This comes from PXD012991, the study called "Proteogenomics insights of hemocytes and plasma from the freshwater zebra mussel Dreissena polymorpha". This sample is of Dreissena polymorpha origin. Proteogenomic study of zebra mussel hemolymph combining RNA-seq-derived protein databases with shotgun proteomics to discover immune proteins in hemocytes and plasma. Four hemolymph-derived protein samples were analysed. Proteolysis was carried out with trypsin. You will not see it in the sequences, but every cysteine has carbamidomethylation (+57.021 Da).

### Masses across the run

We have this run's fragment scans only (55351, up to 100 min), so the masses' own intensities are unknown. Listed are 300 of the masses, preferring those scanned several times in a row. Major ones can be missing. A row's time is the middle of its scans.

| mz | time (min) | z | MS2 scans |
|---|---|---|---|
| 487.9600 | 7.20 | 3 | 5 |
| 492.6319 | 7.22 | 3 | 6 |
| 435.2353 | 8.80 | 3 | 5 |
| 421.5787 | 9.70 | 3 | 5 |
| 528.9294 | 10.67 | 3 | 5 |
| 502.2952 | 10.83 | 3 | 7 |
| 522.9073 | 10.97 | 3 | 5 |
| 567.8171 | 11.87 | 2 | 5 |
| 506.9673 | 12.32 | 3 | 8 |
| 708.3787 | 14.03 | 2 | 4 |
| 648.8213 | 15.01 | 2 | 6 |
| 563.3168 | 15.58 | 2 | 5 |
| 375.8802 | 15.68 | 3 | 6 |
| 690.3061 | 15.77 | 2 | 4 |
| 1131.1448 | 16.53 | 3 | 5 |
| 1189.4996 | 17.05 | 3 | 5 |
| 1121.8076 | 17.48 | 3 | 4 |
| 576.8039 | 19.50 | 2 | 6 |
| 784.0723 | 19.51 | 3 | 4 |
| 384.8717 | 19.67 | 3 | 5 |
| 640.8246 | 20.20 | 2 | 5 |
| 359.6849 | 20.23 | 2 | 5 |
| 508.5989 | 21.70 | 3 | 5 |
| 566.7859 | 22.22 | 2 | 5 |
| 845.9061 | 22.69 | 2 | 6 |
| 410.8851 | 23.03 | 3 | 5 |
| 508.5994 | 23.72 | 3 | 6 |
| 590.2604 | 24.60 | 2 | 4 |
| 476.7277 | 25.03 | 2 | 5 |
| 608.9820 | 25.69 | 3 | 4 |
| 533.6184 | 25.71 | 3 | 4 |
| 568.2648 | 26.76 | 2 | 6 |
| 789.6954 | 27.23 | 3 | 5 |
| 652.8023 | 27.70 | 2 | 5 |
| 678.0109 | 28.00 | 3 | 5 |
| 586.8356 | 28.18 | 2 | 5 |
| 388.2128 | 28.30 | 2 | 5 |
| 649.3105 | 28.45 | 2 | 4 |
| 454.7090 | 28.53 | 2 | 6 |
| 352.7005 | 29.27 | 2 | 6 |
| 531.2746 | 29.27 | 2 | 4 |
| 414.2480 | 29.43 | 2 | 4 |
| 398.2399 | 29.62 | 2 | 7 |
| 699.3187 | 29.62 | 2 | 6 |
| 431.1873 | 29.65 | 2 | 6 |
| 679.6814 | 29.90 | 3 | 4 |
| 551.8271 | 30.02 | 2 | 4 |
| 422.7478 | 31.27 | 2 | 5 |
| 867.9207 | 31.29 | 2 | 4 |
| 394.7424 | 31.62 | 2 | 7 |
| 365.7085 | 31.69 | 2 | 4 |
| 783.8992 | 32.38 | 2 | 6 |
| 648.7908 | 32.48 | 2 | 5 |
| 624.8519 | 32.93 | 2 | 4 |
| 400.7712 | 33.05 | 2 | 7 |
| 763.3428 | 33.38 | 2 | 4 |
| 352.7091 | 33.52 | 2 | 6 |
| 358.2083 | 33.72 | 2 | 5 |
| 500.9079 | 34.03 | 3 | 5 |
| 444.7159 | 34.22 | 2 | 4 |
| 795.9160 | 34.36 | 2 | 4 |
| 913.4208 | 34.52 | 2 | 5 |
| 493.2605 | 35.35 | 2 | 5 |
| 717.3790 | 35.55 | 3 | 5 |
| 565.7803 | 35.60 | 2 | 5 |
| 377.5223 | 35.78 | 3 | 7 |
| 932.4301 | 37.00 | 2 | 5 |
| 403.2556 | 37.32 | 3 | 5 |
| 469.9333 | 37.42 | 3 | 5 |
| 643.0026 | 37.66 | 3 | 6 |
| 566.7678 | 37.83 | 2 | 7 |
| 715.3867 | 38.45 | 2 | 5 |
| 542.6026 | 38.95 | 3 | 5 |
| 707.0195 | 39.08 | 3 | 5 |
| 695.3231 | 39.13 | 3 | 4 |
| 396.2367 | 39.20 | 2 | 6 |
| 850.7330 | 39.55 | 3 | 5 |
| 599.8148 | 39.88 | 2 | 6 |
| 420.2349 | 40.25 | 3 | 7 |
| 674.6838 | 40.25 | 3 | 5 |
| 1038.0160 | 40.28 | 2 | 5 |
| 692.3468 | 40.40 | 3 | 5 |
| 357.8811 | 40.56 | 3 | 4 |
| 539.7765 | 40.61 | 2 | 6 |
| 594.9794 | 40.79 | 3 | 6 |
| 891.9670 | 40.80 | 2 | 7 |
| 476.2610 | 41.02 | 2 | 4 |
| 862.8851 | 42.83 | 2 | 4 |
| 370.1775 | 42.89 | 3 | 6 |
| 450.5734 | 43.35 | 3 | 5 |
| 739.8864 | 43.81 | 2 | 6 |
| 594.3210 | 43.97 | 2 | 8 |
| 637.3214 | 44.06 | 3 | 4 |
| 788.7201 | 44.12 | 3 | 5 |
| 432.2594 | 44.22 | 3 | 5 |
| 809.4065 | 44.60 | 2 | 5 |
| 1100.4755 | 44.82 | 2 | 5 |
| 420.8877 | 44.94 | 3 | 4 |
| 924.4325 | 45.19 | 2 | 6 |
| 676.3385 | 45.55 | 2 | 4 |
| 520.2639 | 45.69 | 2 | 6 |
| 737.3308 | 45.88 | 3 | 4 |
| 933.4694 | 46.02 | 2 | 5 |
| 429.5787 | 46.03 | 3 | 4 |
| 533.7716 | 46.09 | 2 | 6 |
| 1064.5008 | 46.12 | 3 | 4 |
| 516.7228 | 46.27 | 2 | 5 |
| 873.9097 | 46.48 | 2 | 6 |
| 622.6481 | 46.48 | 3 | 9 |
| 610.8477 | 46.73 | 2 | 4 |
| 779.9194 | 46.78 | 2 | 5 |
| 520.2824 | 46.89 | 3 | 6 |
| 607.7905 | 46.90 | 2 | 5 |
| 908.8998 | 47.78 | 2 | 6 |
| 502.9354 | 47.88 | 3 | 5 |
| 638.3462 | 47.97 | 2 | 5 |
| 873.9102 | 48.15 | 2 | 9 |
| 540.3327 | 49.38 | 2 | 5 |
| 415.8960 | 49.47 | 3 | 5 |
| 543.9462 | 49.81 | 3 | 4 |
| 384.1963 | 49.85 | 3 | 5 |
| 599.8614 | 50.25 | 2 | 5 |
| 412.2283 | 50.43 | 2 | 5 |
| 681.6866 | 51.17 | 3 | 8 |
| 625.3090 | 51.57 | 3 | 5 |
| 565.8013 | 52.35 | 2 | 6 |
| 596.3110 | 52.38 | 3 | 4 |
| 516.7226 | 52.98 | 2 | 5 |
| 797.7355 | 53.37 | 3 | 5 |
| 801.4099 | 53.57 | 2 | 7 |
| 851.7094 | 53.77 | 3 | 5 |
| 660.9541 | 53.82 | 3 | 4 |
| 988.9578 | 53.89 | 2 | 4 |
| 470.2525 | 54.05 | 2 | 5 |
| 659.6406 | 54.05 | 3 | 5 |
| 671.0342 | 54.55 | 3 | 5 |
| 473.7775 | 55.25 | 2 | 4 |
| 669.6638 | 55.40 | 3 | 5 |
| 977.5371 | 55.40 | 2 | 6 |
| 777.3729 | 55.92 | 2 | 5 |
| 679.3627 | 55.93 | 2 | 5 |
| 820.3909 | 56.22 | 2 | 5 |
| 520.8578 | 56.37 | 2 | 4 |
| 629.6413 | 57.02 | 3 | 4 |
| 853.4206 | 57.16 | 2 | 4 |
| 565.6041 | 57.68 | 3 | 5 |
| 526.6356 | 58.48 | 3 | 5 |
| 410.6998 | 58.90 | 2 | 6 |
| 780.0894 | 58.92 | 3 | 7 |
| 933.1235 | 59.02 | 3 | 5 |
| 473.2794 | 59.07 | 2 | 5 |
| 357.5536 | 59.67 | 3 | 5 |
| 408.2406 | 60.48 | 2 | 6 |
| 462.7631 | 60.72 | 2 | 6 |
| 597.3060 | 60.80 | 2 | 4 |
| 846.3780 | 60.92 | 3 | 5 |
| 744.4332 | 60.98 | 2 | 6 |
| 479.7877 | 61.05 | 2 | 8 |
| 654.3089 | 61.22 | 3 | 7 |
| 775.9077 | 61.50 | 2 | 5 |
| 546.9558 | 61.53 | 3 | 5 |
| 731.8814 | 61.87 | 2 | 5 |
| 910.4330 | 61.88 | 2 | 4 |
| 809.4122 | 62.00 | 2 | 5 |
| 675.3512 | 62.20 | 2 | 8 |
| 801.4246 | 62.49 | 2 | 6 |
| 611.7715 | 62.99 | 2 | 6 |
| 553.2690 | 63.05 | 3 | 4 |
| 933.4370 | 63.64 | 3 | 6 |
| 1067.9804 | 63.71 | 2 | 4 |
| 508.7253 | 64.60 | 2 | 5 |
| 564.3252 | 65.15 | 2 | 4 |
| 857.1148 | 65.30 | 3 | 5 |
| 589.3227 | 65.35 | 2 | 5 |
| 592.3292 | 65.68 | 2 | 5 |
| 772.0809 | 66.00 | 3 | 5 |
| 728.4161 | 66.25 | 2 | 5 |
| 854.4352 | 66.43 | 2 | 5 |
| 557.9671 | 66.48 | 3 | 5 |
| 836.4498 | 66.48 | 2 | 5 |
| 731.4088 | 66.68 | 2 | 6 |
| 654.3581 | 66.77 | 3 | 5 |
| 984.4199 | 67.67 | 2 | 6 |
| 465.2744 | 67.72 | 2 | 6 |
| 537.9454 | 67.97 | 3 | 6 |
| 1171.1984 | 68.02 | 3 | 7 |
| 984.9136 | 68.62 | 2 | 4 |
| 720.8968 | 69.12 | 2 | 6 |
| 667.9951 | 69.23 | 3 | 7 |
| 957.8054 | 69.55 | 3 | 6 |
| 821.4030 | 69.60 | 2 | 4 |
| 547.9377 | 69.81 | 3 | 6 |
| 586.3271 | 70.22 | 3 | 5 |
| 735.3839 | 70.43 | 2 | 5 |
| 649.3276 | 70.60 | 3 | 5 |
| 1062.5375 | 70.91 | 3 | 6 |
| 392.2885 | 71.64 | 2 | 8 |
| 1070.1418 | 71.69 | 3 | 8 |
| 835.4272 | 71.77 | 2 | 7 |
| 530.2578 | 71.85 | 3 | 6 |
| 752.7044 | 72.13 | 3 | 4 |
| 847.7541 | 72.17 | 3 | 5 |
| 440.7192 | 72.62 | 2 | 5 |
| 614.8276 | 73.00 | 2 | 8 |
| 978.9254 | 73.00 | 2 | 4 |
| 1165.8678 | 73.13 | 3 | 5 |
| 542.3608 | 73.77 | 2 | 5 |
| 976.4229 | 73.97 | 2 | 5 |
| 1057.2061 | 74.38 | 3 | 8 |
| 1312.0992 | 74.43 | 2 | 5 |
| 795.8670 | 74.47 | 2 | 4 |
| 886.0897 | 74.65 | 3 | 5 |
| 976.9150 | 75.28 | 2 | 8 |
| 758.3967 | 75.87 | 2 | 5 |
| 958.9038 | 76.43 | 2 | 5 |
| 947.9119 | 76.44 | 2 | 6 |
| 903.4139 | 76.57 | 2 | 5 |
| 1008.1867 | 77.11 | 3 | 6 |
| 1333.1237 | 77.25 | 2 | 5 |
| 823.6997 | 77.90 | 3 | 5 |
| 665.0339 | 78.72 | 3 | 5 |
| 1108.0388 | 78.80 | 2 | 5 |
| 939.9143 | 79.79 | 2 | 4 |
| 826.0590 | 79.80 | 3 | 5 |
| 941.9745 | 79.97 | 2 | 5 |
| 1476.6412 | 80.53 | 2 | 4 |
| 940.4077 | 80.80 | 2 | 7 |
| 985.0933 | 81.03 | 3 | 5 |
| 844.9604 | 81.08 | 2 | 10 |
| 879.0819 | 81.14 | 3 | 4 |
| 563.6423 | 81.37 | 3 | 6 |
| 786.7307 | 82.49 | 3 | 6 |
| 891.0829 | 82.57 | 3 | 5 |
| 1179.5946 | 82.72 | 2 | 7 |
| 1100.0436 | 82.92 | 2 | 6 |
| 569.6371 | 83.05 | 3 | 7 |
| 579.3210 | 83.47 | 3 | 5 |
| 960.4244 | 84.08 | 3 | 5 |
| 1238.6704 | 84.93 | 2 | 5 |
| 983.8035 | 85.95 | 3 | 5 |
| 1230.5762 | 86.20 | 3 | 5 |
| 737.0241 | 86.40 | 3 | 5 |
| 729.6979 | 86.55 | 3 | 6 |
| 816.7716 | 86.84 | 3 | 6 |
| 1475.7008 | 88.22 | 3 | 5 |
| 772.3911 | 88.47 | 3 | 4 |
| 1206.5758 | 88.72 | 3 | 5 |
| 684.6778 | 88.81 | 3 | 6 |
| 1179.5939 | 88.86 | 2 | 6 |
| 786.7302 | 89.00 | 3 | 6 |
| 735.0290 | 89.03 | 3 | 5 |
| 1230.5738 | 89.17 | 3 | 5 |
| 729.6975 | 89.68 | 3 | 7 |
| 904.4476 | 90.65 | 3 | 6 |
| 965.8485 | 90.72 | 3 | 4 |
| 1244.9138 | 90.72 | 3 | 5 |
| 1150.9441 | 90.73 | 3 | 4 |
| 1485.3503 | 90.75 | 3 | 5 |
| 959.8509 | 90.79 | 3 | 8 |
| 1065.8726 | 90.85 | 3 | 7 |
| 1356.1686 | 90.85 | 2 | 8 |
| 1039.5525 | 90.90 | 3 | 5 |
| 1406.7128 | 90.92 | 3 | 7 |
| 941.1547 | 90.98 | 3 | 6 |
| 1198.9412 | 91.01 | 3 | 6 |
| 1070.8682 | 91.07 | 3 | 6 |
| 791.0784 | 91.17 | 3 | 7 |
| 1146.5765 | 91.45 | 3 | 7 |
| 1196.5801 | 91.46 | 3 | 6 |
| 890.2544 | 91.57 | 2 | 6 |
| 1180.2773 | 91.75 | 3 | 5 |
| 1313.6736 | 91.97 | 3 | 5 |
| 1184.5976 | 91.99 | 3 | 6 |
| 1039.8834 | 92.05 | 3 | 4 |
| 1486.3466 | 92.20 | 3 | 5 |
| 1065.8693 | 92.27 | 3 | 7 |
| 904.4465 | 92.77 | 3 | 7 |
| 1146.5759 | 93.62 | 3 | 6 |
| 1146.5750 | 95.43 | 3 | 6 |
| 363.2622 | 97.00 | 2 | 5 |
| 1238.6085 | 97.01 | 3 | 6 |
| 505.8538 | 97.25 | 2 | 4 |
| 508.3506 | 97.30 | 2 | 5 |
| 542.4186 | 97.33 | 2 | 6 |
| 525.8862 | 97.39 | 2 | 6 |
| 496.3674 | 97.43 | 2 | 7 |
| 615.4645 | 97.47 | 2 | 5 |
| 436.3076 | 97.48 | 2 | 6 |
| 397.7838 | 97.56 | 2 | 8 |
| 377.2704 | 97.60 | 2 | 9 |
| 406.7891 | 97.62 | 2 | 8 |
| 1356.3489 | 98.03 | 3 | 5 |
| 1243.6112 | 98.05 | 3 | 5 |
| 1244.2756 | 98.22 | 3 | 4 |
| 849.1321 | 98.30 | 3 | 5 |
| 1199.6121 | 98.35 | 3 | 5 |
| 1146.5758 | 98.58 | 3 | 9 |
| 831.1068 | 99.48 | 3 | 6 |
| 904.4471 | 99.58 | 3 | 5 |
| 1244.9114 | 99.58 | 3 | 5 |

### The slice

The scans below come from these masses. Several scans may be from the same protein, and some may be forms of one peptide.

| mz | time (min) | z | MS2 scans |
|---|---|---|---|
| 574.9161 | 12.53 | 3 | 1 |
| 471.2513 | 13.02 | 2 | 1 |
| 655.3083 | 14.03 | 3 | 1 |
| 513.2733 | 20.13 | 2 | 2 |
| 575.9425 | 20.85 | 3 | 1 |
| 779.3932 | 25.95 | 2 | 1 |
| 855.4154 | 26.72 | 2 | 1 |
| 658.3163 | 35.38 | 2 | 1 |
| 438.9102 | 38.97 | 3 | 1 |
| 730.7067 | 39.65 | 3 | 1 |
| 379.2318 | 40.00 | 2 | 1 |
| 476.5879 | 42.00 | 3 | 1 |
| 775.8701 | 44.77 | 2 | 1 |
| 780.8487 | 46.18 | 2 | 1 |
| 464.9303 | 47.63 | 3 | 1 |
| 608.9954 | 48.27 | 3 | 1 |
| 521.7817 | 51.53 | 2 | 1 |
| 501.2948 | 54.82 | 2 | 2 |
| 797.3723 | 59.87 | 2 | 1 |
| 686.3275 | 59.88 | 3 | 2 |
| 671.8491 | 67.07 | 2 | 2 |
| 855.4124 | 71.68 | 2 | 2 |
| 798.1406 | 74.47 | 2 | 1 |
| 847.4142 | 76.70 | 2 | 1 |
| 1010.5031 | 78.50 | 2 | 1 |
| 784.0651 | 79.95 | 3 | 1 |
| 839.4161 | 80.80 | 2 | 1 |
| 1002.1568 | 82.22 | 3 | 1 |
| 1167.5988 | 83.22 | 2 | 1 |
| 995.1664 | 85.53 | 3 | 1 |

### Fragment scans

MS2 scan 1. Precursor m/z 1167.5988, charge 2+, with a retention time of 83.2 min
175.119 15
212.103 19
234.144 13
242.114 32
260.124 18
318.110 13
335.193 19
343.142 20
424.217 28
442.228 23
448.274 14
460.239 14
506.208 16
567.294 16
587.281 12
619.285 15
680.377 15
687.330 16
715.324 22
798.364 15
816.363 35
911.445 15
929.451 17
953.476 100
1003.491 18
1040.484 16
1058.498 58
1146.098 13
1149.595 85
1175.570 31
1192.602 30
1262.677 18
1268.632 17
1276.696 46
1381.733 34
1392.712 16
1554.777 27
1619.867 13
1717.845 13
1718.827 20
Identified fragments:
ion	m/z
internal PN	212.103
y(2)	234.144
b(3)	318.110
y(3)	335.193
internal PNM	343.142
y(4)	448.274
internal PNMY	506.208
a(6)	687.330
b(6)	715.324
b(7)-18	798.364
b(7)	816.363
b(8)-18	911.445
b(8)	929.451
y(8)	953.476
b(9)-18	1040.484
b(9)	1058.498
b(11)	1268.632
y(11)	1276.696
b(12)	1381.733
y(14)	1619.867
Proposed peptides:
1. GMEFLHTLEPLIPNMYLTSK: firm, 99%

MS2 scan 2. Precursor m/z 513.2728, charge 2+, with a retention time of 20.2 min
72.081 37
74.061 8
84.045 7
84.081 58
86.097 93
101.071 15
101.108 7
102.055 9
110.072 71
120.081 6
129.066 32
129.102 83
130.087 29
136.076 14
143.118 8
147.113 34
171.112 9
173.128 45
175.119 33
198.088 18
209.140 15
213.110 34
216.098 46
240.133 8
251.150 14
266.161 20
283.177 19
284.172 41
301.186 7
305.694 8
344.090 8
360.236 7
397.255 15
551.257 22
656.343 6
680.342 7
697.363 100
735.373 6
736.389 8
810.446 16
Identified fragments:
ion	m/z
imm. Q-17	84.045
imm. K-17	84.081
imm. L/I	86.097
a(2)	101.071
imm. K	101.108
imm. H	110.072
b(2)	129.066
y(1)-18	129.102
y(1)-17	130.087
internal LG-28	143.118
y(1)	147.113
internal LG	171.112
b(3)-18	198.088
b(3)	216.098
internal LH	251.150
y(2)-18	266.161
y(2)	284.172
y(3)	397.255
y(6)	697.363
y(7)	810.446
Proposed peptides:
1. AGSLGQDLHK: firm, 99%

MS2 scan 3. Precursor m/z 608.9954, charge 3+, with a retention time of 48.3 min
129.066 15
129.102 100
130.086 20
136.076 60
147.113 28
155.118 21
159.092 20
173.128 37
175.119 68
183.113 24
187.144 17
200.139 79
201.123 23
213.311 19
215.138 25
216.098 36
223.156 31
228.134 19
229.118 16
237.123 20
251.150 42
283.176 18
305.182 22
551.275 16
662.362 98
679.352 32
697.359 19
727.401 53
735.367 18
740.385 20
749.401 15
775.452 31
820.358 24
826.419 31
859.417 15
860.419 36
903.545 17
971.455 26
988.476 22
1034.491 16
Identified fragments: no assignments
Proposed peptides: unidentified

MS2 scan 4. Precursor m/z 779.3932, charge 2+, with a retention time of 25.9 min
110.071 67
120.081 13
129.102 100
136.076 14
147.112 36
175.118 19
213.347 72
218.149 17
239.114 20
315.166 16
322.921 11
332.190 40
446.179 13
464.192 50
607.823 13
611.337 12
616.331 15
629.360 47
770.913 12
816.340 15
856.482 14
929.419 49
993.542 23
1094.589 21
Identified fragments:
ion	m/z
imm. H	110.071
y(1)-18	129.102
imm. Y	136.076
y(1)	147.112
y(2)	218.149
internal HT	239.114
y(3)-17	315.166
y(3)	332.190
b(3)-18	446.179
b(3)	464.192
y(11)-17^2+	607.823
y(6)-18	611.337
y(11)^2+	616.331
y(6)	629.360
b(6)	816.340
y(8)	856.482
b(7)	929.419
y(9)	993.542
y(10)	1094.589
Proposed peptides:
1. YYHTHNLPTVNAK: firm, 99%

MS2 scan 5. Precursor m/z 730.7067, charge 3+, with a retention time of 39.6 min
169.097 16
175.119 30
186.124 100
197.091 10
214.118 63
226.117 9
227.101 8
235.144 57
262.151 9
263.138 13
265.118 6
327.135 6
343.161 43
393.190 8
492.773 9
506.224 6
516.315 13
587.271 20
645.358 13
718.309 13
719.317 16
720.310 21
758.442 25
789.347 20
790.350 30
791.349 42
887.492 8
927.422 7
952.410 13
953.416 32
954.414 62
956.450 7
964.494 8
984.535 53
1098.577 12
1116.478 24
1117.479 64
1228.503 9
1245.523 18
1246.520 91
Identified fragments:
ion	m/z
y(1)	175.119
a(2)	235.144
b(2)	263.138
y(8)^2+	492.773
y(4)	516.315
y(5)	645.358
y(6)	758.442
y(7)	887.492
y(16)^2+	964.494
y(8)	984.535
y(9)	1098.577
Proposed peptides:
1. YVEENKSNKNPELEIIDR: good, 90%
Probable co-eluting peptide: NVEYYAMGHMSR, charge 2, m/z 729.32; its peaks: b(2) 214.118, y(2) 262.151, b(3) 343.161, y(3) 393.190, b(4) 506.224, y(5) 587.271, y(6) 718.309, y(7) 789.347, y(8) 952.410

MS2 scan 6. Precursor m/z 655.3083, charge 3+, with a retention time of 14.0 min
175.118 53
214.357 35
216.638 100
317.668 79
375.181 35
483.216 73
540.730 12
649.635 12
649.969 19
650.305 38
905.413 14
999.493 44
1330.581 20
Identified fragments:
ion	m/z
y(1)	175.118
y(3)^2+	216.638
y(5)^2+	317.668
y(6)^2+	375.181
y(8)^2+	483.216
y(9)^2+	540.730
precursor-17^3+	649.635
precursor-17^3+ 13C	649.969
precursor-17^3+ 13C2	650.305
b(8)	999.493
b(11)	1330.581
Proposed peptides:
1. LKERPMEDSEDSDTRR: good, 90%

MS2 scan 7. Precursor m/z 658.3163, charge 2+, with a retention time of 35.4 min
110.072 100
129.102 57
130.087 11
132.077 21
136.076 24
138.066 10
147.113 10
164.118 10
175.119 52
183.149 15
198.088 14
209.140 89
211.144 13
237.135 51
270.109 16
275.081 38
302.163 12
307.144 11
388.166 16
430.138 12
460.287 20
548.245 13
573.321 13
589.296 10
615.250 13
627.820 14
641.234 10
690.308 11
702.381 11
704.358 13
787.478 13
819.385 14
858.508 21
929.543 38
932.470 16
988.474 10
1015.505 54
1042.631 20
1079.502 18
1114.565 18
Identified fragments:
ion	m/z
imm. H	110.072
y(1)	175.119
a(2)	209.140
b(2)	237.135
y(4)	460.287
y(6)	704.358
y(7)	819.385
y(8)	932.470
y(9)-64	1015.505
y(9)	1079.502
Proposed peptides:
1. HVM(+15.99)IDEDLTAR: firm, 99%

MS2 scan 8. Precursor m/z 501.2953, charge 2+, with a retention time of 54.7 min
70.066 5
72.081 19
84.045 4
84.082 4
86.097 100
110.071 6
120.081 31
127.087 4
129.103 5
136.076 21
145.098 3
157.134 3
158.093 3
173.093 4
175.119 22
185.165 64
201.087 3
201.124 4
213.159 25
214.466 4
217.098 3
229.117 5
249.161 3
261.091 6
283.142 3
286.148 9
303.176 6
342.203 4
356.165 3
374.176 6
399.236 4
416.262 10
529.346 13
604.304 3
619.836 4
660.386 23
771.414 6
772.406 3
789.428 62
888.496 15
Identified fragments:
ion	m/z
imm. V	72.081
imm. E-18	84.045
imm. L/I	86.097
y(1)-17	158.093
y(1)	175.119
a(2)	185.165
internal VE-28	201.124
b(2)	213.159
internal VE	229.117
internal EM	261.091
y(2)-17	286.148
y(2)	303.176
b(3)	342.203
internal EML-18	356.165
internal EML	374.176
y(3)-17	399.236
y(3)	416.262
y(4)	529.346
y(5)	660.386
y(6)-18	771.414
y(6)-17	772.406
y(6)	789.428
y(7)	888.496
Proposed peptides:
1. IVEMLIQR: firm, 99%

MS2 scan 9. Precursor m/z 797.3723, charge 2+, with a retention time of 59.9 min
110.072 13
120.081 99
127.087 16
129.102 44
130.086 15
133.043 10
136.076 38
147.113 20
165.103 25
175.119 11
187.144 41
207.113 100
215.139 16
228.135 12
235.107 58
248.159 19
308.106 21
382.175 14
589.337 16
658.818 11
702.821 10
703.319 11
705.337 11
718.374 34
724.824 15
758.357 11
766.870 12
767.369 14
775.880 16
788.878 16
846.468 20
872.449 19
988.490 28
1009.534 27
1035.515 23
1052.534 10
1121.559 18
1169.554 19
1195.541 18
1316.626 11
Identified fragments: no assignments
Proposed peptides: no confident match

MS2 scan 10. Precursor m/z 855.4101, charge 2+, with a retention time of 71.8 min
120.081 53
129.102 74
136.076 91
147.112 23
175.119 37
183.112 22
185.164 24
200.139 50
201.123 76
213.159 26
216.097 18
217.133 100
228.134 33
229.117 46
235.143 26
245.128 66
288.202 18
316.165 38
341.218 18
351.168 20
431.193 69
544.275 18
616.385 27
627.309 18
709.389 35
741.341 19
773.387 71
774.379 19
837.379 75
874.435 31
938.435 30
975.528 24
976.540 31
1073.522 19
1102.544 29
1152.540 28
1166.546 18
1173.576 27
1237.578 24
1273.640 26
Identified fragments:
ion	m/z
imm. F	120.081
y(1)-18	129.102
y(1)	147.112
a(2)	201.123
b(2)	229.117
internal PFA	316.165
y(3)	351.168
internal PFAD	431.193
b(5)	544.275
y(13)^2+	741.341
y(7)-64	773.387
y(7)	837.379
y(8)-64	874.435
y(8)	938.435
y(10)-64	1102.544
y(10)	1166.546
y(11)-64	1173.576
y(11)	1237.578
Proposed peptides:
1. EVPFADLTPM(+15.99)EIGM(+15.99)K: firm, 99%

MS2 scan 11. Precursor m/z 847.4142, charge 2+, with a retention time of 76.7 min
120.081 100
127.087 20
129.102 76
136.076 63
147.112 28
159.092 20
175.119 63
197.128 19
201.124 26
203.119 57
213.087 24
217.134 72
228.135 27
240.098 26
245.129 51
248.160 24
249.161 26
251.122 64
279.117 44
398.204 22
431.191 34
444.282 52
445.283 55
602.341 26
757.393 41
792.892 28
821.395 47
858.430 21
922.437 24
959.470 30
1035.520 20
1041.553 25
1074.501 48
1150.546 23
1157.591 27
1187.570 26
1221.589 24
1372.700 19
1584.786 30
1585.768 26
Identified fragments:
ion	m/z
imm. F	120.081
y(1)-18	129.102
y(1)	147.112
a(2)	201.124
y(7)-64	757.393
y(7)	821.395
y(8)	922.437
y(9)	1035.520
y(10)	1150.546
y(11)-64	1157.591
y(11)	1221.589
Proposed peptides:
1. EVPFADLTPM(+15.99)EIGMK: tentative, 45%
2. EVPFADLTPMEIGM(+15.99)K: tentative, 45%
Positional isomers that this scan does not fully resolve.

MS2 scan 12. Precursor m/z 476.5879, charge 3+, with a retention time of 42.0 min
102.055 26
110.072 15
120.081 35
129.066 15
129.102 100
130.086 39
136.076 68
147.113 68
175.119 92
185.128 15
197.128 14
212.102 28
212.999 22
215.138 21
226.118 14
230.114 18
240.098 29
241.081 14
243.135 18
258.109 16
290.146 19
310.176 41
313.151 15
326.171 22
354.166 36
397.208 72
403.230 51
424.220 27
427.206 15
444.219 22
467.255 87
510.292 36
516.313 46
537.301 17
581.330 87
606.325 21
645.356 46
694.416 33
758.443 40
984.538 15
Relative to scan 5, the neutral mass is about 762.36 Da lighter. Shared peaks include that scan's y(1), y(4), y(5), y(6) and y(8).
Identified fragments:
ion	m/z
imm. E	102.055
y(1)	175.119
y(2)	290.146
b(3)-17	313.151
y(3)	403.230
b(4)	444.219
y(4)	516.313
y(5)	645.356
y(6)	758.443
y(8)	984.538
Proposed peptides:
1. SNKNPELEIIDR: firm, 99%
Probable co-eluting peptide: QEIALSYK, charge 2, m/z 476.26; its peaks: y(1) 147.113, b(2) 258.109, y(2) 310.176, y(3) 397.208, y(4) 510.292, y(5) 581.330, y(6) 694.416

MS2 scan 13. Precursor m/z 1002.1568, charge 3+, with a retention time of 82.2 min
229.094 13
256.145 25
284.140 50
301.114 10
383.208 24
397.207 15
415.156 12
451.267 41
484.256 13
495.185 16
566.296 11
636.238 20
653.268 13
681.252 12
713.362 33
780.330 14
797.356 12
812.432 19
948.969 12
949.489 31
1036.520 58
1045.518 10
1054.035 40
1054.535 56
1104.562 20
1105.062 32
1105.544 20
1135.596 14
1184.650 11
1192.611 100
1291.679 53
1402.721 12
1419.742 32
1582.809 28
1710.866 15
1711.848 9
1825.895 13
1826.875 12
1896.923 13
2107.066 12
Identified fragments:
ion	m/z
internal NN	229.094
internal PW-28	256.145
internal PW	284.140
b(3)	301.114
internal PWV	383.208
internal PIAD	397.207
b(4)	415.156
y(3)	451.267
internal PWVT	484.256
b(5)-17	495.185
y(4)	566.296
y(5)	713.362
b(7)-17	780.330
b(7)	797.356
y(6)	812.432
y(16)^2+	948.969
y(7)	949.489
y(8)	1036.520
y(18)-17^2+	1045.518
y(18)^2+	1054.035
y(18)^2+ 13C	1054.535
y(19)^2+	1104.562
y(19)^2+ 13C	1105.062
y(9)	1135.596
y(10)	1192.611
y(11)	1291.679
y(12)-17	1402.721
y(12)	1419.742
y(13)	1582.809
y(14)	1710.866
y(15)	1825.895
y(16)	1896.923
y(18)	2107.066
Proposed peptides:
1. GENNPWVTPIADQYQVGVSHVFDYIR: firm, 99%

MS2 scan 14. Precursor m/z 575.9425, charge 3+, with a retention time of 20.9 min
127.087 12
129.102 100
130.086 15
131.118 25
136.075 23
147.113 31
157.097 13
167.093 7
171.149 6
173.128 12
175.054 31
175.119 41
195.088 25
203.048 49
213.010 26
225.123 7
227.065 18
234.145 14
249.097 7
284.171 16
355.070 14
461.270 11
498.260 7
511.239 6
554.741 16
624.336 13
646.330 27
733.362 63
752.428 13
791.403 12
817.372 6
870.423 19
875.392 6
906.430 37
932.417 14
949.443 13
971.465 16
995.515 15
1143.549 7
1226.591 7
Identified fragments:
ion	m/z
y(1)	175.119
b(2)-17	225.123
y(5)	646.330
y(6)	733.362
y(7)	870.423
y(8)	971.465
y(10)	1143.549
y(11)-64	1226.591
Proposed peptides:
1. LQGHM(+15.99)ATTHSGEVWR: good, 90%

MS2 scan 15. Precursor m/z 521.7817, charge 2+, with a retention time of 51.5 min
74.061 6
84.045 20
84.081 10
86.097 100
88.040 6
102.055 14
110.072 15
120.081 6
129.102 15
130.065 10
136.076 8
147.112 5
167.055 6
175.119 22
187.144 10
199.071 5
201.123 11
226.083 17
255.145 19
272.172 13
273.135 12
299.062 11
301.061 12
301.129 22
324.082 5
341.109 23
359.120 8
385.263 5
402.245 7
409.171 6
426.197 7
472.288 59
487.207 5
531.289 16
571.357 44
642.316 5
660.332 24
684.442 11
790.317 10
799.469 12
Identified fragments:
ion	m/z
imm. E-18	84.045
imm. L/I	86.097
imm. D	88.040
a(1)	102.055
y(1)	175.119
internal SL	201.123
b(2)-18	226.083
y(2)-17	255.145
y(2)	272.172
b(3)-18	341.109
b(3)	359.120
y(4)	472.288
y(5)	571.357
y(6)	684.442
y(7)	799.469
Proposed peptides:
1. ENDLVSLPR: firm, 99%
Probable co-eluting peptide: HYWTSDIEENIR, charge 3, m/z 521.58; its peaks: b(2) 301.129, y(3) 402.245, b(3) 487.207, y(4) 531.289, y(5) 660.332, b(6) 790.317

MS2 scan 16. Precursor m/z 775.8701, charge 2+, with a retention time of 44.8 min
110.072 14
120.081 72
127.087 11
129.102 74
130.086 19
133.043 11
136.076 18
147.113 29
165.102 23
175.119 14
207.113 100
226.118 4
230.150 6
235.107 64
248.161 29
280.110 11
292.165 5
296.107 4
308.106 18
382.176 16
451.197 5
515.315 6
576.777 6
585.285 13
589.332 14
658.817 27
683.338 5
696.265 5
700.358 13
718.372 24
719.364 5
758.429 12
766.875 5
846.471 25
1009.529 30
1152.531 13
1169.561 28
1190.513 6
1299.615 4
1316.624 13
Identified fragments:
ion	m/z
imm. F	120.081
y(1)-18	129.102
y(1)-17	130.086
imm. C(cam)	133.043
imm. Y	136.076
y(1)	147.113
a(2)	207.113
y(2)-18	230.150
b(2)	235.107
y(2)	248.161
internal FC-28	280.110
internal YK	292.165
internal FC	308.106
b(3)	382.176
y(9)-17^2+	576.777
y(9)^2+	585.285
y(5)	589.332
y(10)^2+	658.817
y(6)-18	700.358
y(6)	718.372
y(7)	846.471
y(8)	1009.529
y(9)-17	1152.531
y(9)	1169.561
y(10)-17	1299.615
y(10)	1316.624
Proposed peptides:
1. SFFCYKENNLTK: firm, 99%

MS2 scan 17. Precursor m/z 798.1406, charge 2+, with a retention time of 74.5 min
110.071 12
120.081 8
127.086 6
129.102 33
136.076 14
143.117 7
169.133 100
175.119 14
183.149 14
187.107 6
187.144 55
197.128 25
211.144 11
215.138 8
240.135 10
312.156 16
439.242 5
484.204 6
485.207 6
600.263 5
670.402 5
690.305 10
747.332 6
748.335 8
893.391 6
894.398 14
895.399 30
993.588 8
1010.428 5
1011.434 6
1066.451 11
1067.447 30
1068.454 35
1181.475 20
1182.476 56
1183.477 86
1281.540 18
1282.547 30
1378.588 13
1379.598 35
Identified fragments: no assignments
Proposed peptides: unassigned

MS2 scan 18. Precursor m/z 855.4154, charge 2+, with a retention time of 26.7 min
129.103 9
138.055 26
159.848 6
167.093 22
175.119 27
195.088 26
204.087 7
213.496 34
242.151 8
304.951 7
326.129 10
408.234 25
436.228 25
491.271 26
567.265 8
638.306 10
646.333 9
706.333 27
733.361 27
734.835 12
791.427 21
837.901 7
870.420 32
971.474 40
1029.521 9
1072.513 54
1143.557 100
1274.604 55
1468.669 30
Compared with scan 14, the neutral mass is about 15.99 Da lighter. The peaks in common include that scan's y(1), y(5), y(6), y(7), y(8) and y(10).
Identified fragments:
ion	m/z
internal GH-28	167.093
y(1)	175.119
internal GH	195.088
b(2)	242.151
internal GHM	326.129
a(4)	408.234
b(4)	436.228
b(5)	567.265
b(6)	638.306
y(5)	646.333
y(12)^2+	706.333
y(6)	733.361
y(13)^2+	734.835
y(7)	870.420
y(8)	971.474
y(9)	1072.513
y(10)	1143.557
y(11)	1274.604
y(13)	1468.669
Proposed peptides:
1. LQGHMATTHSGEVWR: firm, 99%

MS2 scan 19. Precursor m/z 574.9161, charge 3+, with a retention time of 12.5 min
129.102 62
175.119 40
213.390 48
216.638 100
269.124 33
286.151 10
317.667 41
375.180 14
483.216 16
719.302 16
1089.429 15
Relative to scan 6, this peptide measures about 241.18 Da lighter. Shared peaks include scan 6's y(1), y(3)^2+, y(5)^2+, y(6)^2+ and y(8)^2+.
Identified fragments:
ion	m/z
y(1)	175.119
y(3)^2+	216.638
b(2)-17	269.124
b(2)	286.151
y(5)^2+	317.667
y(6)^2+	375.180
y(8)^2+	483.216
y(12)^2+	719.302
Proposed peptides:
1. ERPMEDSEDSDTRR: good, 90%

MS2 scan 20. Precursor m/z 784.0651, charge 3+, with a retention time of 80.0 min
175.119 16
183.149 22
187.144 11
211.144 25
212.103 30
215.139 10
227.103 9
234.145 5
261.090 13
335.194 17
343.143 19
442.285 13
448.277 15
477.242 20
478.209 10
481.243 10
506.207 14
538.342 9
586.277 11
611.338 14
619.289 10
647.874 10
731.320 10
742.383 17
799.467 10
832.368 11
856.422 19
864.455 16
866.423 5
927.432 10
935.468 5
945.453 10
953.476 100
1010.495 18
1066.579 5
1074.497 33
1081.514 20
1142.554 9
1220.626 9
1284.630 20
Relative to scan 1, this peptide measures about 15.99 Da heavier. Shared peaks include scan 1's y(2), y(3), y(4) and y(8). Moved by the same mass: that scan's b(6) to 731.320, b(7) to 832.368, b(8) to 945.453, b(9) to 1074.497, b(11) to 1284.630.
Identified fragments:
ion	m/z
internal PL-28	183.149
internal TL-28	187.144
internal PL	211.144
internal PN	212.103
internal TL	215.139
internal EP	227.103
y(2)	234.145
y(3)	335.194
internal PNM	343.143
y(4)	448.277
y(8)^2+	477.242
internal HTLE	481.243
internal PNMY	506.207
b(10)^2+	586.277
y(5)	611.338
internal PNMYL	619.289
b(6)	731.320
y(6)	742.383
b(7)	832.368
y(7)	856.422
b(8)-18	927.432
y(8)-18	935.468
b(8)	945.453
y(8)	953.476
b(9)-64	1010.495
b(9)	1074.497
b(11)-64	1220.626
b(11)	1284.630
Proposed peptides:
1. GM(+15.99)EFLHTLEPLIPNMYLTSK: firm, 99%

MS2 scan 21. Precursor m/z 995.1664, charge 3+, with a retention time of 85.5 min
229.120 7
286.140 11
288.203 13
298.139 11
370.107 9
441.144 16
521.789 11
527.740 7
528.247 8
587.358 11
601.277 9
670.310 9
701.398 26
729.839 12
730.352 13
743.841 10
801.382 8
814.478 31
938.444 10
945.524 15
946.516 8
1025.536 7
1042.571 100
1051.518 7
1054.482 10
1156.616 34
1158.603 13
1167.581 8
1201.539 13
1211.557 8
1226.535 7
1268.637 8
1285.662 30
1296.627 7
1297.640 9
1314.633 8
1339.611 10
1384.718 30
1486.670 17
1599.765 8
Identified fragments:
ion	m/z
internal VE	229.120
b(3)	286.140
y(2)	288.203
internal PAE	298.139
y(9)^2+	521.789
y(5)	587.358
b(12)^2+	670.310
y(6)	701.398
b(7)	730.352
b(13)^2+	743.841
b(8)	801.382
y(7)	814.478
b(9)	938.444
y(8)	945.524
y(9)-17	1025.536
y(9)	1042.571
b(10)	1051.518
y(10)	1156.616
b(11)	1211.557
y(11)-17	1268.637
y(11)	1285.662
b(12)	1339.611
y(12)	1384.718
b(13)	1486.670
b(14)	1599.765
Proposed peptides:
1. LGDPAEFAHLCQFIVENPMINGEIIR: firm, 99%

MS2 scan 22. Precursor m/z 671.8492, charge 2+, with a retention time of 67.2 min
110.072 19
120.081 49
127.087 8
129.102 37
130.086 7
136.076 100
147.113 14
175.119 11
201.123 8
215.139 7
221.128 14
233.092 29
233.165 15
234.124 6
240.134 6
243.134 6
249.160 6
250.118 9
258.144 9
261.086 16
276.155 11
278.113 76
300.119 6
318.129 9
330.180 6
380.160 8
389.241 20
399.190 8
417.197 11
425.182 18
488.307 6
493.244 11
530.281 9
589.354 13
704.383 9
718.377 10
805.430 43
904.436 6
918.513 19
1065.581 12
Identified fragments:
ion	m/z
imm. F	120.081
y(1)-18	129.102
y(1)-17	130.086
imm. Y	136.076
y(1)	147.113
internal TV	201.123
internal IT	215.139
internal IE	243.134
a(2)	250.118
y(2)-18	258.144
b(2)-17	261.086
y(2)	276.155
b(2)	278.113
internal TDT-18	300.119
internal TDT	318.129
y(3)	389.241
internal TDTV	417.197
b(3)	425.182
y(4)	488.307
y(5)	589.354
y(6)	704.383
y(7)	805.430
y(8)	918.513
y(9)	1065.581
Proposed peptides:
1. YNFITDTVIEK: firm, 99%

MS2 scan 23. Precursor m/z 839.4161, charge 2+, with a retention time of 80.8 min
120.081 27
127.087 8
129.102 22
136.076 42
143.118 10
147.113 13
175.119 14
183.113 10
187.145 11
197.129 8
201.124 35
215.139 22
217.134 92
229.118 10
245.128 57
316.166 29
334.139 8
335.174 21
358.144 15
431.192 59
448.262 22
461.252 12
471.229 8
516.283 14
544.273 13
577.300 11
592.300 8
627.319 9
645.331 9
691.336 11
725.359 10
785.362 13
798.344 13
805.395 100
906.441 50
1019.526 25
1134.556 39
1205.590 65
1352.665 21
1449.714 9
Compared with scan 10, this peptide measures about 31.99 Da lighter. Recurring here: scan 10's b(2), b(5) and y(1). Moved by the same mass, divided by the ion's charge: scan 10's y(7) to 805.395, y(8) to 906.441, y(10) to 1134.556, y(11) to 1205.590, y(13)^2+ to 725.359.
Identified fragments:
ion	m/z
imm. F	120.081
y(1)-18	129.102
y(1)	147.113
internal LT-28	187.145
internal VP	197.129
a(2)	201.124
internal LT	215.139
internal PF-28	217.134
b(2)	229.118
internal PF	245.128
internal PFA	316.166
internal FAD	334.139
y(3)	335.174
internal PME	358.144
internal PFAD	431.192
y(4)	448.262
internal PMEI	471.229
a(5)	516.283
b(5)	544.273
y(5)	577.300
y(13)^2+	725.359
y(7)	805.395
y(8)	906.441
y(9)	1019.526
y(10)	1134.556
y(11)	1205.590
y(12)	1352.665
y(13)	1449.714
Proposed peptides:
1. EVPFADLTPMEIGMK: firm, 99%

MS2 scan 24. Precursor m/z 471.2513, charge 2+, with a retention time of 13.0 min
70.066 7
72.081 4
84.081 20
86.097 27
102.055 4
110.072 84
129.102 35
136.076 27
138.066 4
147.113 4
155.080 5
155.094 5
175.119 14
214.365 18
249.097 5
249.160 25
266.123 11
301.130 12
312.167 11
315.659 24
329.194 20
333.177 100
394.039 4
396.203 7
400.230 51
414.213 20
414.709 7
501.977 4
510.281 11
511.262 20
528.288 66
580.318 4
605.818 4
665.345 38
Identified fragments:
ion	m/z
imm. P	70.066
imm. L/I	86.097
imm. H	110.072
imm. Y	136.076
internal PG	155.080
y(1)	175.119
a(2)	249.160
internal HQ	266.123
internal YH	301.130
y(3)-17	312.167
y(3)	329.194
y(6)^2+	333.177
b(3)-18	396.203
y(4)	400.230
b(3)	414.213
y(7)^2+	414.709
y(5)-17	511.262
y(5)	528.288
y(6)	665.345
Proposed peptides:
1. LYHQAPGR: firm, 99%

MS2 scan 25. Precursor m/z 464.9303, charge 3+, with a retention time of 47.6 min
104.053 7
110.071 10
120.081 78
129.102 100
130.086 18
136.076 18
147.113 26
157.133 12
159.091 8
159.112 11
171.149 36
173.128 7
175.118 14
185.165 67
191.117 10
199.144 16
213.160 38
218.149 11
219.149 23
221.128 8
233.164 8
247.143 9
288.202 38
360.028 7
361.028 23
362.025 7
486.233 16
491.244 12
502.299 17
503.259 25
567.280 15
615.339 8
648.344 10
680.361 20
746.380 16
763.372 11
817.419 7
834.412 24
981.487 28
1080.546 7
Identified fragments:
ion	m/z
imm. M	104.053
imm. F	120.081
y(1)-18	129.102
y(1)-17	130.086
y(1)	147.113
a(2)	185.165
b(2)	213.160
y(8)^2+	491.244
y(5)	648.344
y(6)	763.372
y(7)	834.412
y(8)	981.487
y(9)	1080.546
Proposed peptides:
1. VLVVFADNQMKK picked at isotope +1: firm, 99%

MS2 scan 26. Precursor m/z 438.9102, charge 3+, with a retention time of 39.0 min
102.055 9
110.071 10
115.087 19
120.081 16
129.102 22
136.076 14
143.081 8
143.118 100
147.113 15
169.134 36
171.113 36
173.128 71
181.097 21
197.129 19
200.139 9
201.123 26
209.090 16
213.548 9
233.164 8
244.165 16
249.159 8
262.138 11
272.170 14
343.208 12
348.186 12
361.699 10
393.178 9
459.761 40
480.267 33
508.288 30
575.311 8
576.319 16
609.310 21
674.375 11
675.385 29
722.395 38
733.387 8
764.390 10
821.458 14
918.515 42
Identified fragments:
ion	m/z
imm. E	102.055
imm. H	110.071
a(2)	143.118
internal PV-28	169.134
b(2)	171.113
internal PV	197.129
y(2)	272.170
y(3)	343.208
y(6)^2+	361.699
y(8)^2+	459.761
y(4)	480.267
y(9)^2+	508.288
y(5)	609.310
y(6)	722.395
y(7)	821.458
y(8)	918.515
Proposed peptides:
1. AVEPPVLEHAPR: firm, 99%

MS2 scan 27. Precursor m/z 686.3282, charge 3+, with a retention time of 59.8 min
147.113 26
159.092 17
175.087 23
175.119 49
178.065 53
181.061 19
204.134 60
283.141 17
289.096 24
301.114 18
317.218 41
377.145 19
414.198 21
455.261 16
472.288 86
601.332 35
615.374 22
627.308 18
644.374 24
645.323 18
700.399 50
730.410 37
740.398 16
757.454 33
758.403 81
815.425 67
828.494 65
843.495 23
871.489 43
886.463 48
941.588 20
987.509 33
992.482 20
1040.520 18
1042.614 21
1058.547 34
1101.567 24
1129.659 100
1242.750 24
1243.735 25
Identified fragments:
ion	m/z
y(1)	147.113
y(2)	204.134
b(2)	289.096
y(3)	317.218
y(7)	730.410
y(8)	843.495
Proposed peptides:
1. CQNDFYKEELDGQILGK: firm, 99%
Probable co-eluting peptide: KAAADTSLIQATADVEPLSR, charge 3, m/z 686.37; its peaks: y(1) 175.119, y(4) 472.288, y(5) 601.332, b(7) 645.323, y(6) 700.399, b(8) 758.403, y(7) 815.425, b(9) 871.489, y(8) 886.463, y(9) 987.509, y(10) 1058.547

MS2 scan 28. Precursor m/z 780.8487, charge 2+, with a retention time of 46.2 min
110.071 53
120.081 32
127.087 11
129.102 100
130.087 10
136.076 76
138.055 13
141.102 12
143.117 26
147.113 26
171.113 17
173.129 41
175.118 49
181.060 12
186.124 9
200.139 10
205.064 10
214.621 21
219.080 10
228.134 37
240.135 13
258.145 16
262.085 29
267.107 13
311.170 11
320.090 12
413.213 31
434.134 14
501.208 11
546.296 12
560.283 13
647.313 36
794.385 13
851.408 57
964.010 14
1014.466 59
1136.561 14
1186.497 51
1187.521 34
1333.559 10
Identified fragments:
ion	m/z
imm. H	110.071
imm. F	120.081
y(1)-18	129.102
y(1)-17	130.087
imm. Y	136.076
y(1)	147.113
a(2)	200.139
internal M(+15.99)G	205.064
b(2)	228.134
y(2)-18	258.145
internal NM(+15.99)	262.085
internal HE	267.107
b(3)-64	311.170
internal M(+15.99)GD	320.090
y(3)	413.213
internal NM(+15.99)GD	434.134
internal SFHE	501.208
y(4)	560.283
y(5)	647.313
y(6)	794.385
y(7)	851.408
y(8)	1014.466
y(11)	1333.559
Proposed peptides:
1. INM(+15.99)GDYGFSFHEK: good, 90%

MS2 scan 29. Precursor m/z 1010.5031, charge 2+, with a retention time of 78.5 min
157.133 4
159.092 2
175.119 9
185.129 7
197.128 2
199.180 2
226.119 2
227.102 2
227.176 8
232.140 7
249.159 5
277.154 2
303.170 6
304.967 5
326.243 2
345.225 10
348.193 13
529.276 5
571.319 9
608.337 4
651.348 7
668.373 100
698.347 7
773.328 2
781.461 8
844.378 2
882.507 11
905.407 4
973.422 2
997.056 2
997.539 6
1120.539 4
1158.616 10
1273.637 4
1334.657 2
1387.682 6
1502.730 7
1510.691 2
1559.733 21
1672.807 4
Identified fragments:
ion	m/z
a(2)	157.133
y(1)	175.119
b(2)	185.129
internal PE	227.102
y(2)	232.140
internal LY-28	249.159
internal LY	277.154
y(3)	345.225
b(3)	348.193
y(5)	571.319
y(6)-17	651.348
y(6)	668.373
y(7)	781.461
b(8)-18	844.378
y(8)	882.507
y(10)	1158.616
y(11)	1273.637
y(12)	1387.682
y(13)	1502.730
y(14)	1559.733
y(15)	1672.807
Proposed peptides:
1. ALYLGDNDFETLPPEIGR: firm, 99%

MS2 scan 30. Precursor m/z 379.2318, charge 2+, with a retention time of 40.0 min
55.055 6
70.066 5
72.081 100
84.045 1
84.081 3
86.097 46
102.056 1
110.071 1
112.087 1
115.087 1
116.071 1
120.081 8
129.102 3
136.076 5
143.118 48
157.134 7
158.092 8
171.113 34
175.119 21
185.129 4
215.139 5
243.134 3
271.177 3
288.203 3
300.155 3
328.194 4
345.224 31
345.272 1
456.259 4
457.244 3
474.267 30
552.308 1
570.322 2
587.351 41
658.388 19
Identified fragments:
ion	m/z
imm. V	72.081
imm. E-18	84.045
imm. L/I	86.097
imm. E	102.056
imm. R-17	112.087
a(2)	143.118
internal AL-28	157.134
y(1)-17	158.092
b(2)	171.113
y(1)	175.119
internal AL	185.129
internal LE-28	215.139
internal LE	243.134
y(2)-17	271.177
y(2)	288.203
internal LEG	300.155
y(3)	345.224
y(4)-18	456.259
y(4)-17	457.244
y(4)	474.267
y(5)-17	570.322
y(5)	587.351
y(6)	658.388
Proposed peptides:
1. VALEGLR: firm, 99%

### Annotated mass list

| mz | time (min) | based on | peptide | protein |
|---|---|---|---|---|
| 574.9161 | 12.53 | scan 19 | ERPMEDSEDSDTRR | Uncharacterized protein (A0A9D4QWS8) |
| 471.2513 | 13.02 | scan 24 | LYHQAPGR | Uncharacterized protein (A0A9D4QWS8) |
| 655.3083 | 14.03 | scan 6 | LKERPMEDSEDSDTRR | Uncharacterized protein (A0A9D4QWS8) |
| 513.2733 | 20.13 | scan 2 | AGSLGQDLHK | Protein kinase domain-containing protein (A0A9D4K8C6) |
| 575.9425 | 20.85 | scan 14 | LQGHM(+15.99)ATTHSGEVWR | Protein kinase domain-containing protein (A0A9D4K8C6) |
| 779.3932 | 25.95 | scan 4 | YYHTHNLPTVNAK | Uncharacterized protein (A0A9D4EYD0) |
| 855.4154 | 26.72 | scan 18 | LQGHMATTHSGEVWR | Protein kinase domain-containing protein (A0A9D4K8C6) |
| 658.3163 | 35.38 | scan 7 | HVM(+15.99)IDEDLTAR | Protein kinase domain-containing protein (A0A9D4K8C6) |
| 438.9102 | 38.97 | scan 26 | AVEPPVLEHAPR | Uncharacterized protein (A0A9D4EYD0) |
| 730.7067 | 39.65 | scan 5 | YVEENKSNKNPELEIIDR | Disease resistance R13L4/SHOC-2-like LRR domain-containing protein (A0A9D4BF28) |
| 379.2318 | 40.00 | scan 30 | VALEGLR | Protein kinase domain-containing protein (A0A9D4K8C6) |
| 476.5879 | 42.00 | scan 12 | SNKNPELEIIDR | Disease resistance R13L4/SHOC-2-like LRR domain-containing protein (A0A9D4BF28) |
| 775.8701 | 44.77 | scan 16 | SFFCYKENNLTK | HSac2 domain-containing protein (A0A9D4H3U8) |
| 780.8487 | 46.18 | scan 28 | INM(+15.99)GDYGFSFHEK | Protein kinase domain-containing protein (A0A9D4K8C6) |
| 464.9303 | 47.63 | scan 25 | VLVVFADNQMKK picked at isotope +1 | Uncharacterized protein (A0A9D4EYD0) |
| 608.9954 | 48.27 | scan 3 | unlabelled | - |
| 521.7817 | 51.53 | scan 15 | ENDLVSLPR | Disease resistance R13L4/SHOC-2-like LRR domain-containing protein (A0A9D4BF28) |
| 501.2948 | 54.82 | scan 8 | IVEMLIQR | Protein kinase domain-containing protein (A0A9D4K8C6) |
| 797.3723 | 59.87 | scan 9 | unlabelled | - |
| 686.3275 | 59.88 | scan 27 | CQNDFYKEELDGQILGK | HSac2 domain-containing protein (A0A9D4H3U8) |
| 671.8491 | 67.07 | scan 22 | YNFITDTVIEK | HSac2 domain-containing protein (A0A9D4H3U8) |
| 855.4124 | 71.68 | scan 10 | EVPFADLTPM(+15.99)EIGM(+15.99)K | Protein kinase domain-containing protein (A0A9D4K8C6) |
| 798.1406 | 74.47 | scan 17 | unlabelled | - |
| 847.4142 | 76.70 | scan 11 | EVPFADLTPM(+15.99)EIGMK (site uncertain) | Protein kinase domain-containing protein (A0A9D4K8C6) |
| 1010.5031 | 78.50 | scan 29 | ALYLGDNDFETLPPEIGR | Disease resistance R13L4/SHOC-2-like LRR domain-containing protein (A0A9D4BF28) |
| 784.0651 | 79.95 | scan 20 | GM(+15.99)EFLHTLEPLIPNMYLTSK | Protein kinase domain-containing protein (A0A9D4K8C6) |
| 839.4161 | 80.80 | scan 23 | EVPFADLTPMEIGMK | Protein kinase domain-containing protein (A0A9D4K8C6) |
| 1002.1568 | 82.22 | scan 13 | GENNPWVTPIADQYQVGVSHVFDYIR | Disease resistance R13L4/SHOC-2-like LRR domain-containing protein (A0A9D4BF28) |
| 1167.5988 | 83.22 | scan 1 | GMEFLHTLEPLIPNMYLTSK | Protein kinase domain-containing protein (A0A9D4K8C6) |
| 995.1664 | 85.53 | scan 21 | LGDPAEFAHLCQFIVENPMINGEIIR | 3-hydroxyacyl-CoA dehydrogenase type-2 (A0A9D4RRT7) |

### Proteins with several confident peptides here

- Scans 1, 2, 7, 8, 10, 11, 14, 18, 20, 23, 28 and 30: 8 peptides of Protein kinase domain-containing protein (DPMN_108067, A0A9D4K8C6). These scans cover residues 49-56, 152-161, 194-208, 301-344 and 386-407 of its 445 residues.
- Scans 4, 25 and 26: 3 peptides of Uncharacterized protein (DPMN_167206, A0A9D4EYD0). These scans cover residues 288-299, 438-449 and 477-489 of its 506 residues.
- Scans 5, 12, 13, 15 and 29: 5 peptides of Disease resistance R13L4/SHOC-2-like LRR domain-containing protein (DPMN_075627, A0A9D4BF28). These scans cover residues 7-24, 137-154, 165-173 and 212-237 of its 270 residues.
- Scans 6, 19 and 24: 3 peptides of Uncharacterized protein (DPMN_088750, A0A9D4QWS8). These scans cover residues 294-309 and 319-326 of its 371 residues.
- Scans 16, 22 and 27: 3 peptides of HSac2 domain-containing protein (DPMN_128953, A0A9D4H3U8). These scans cover residues 93-104, 109-125 and 154-164 of its 307 residues.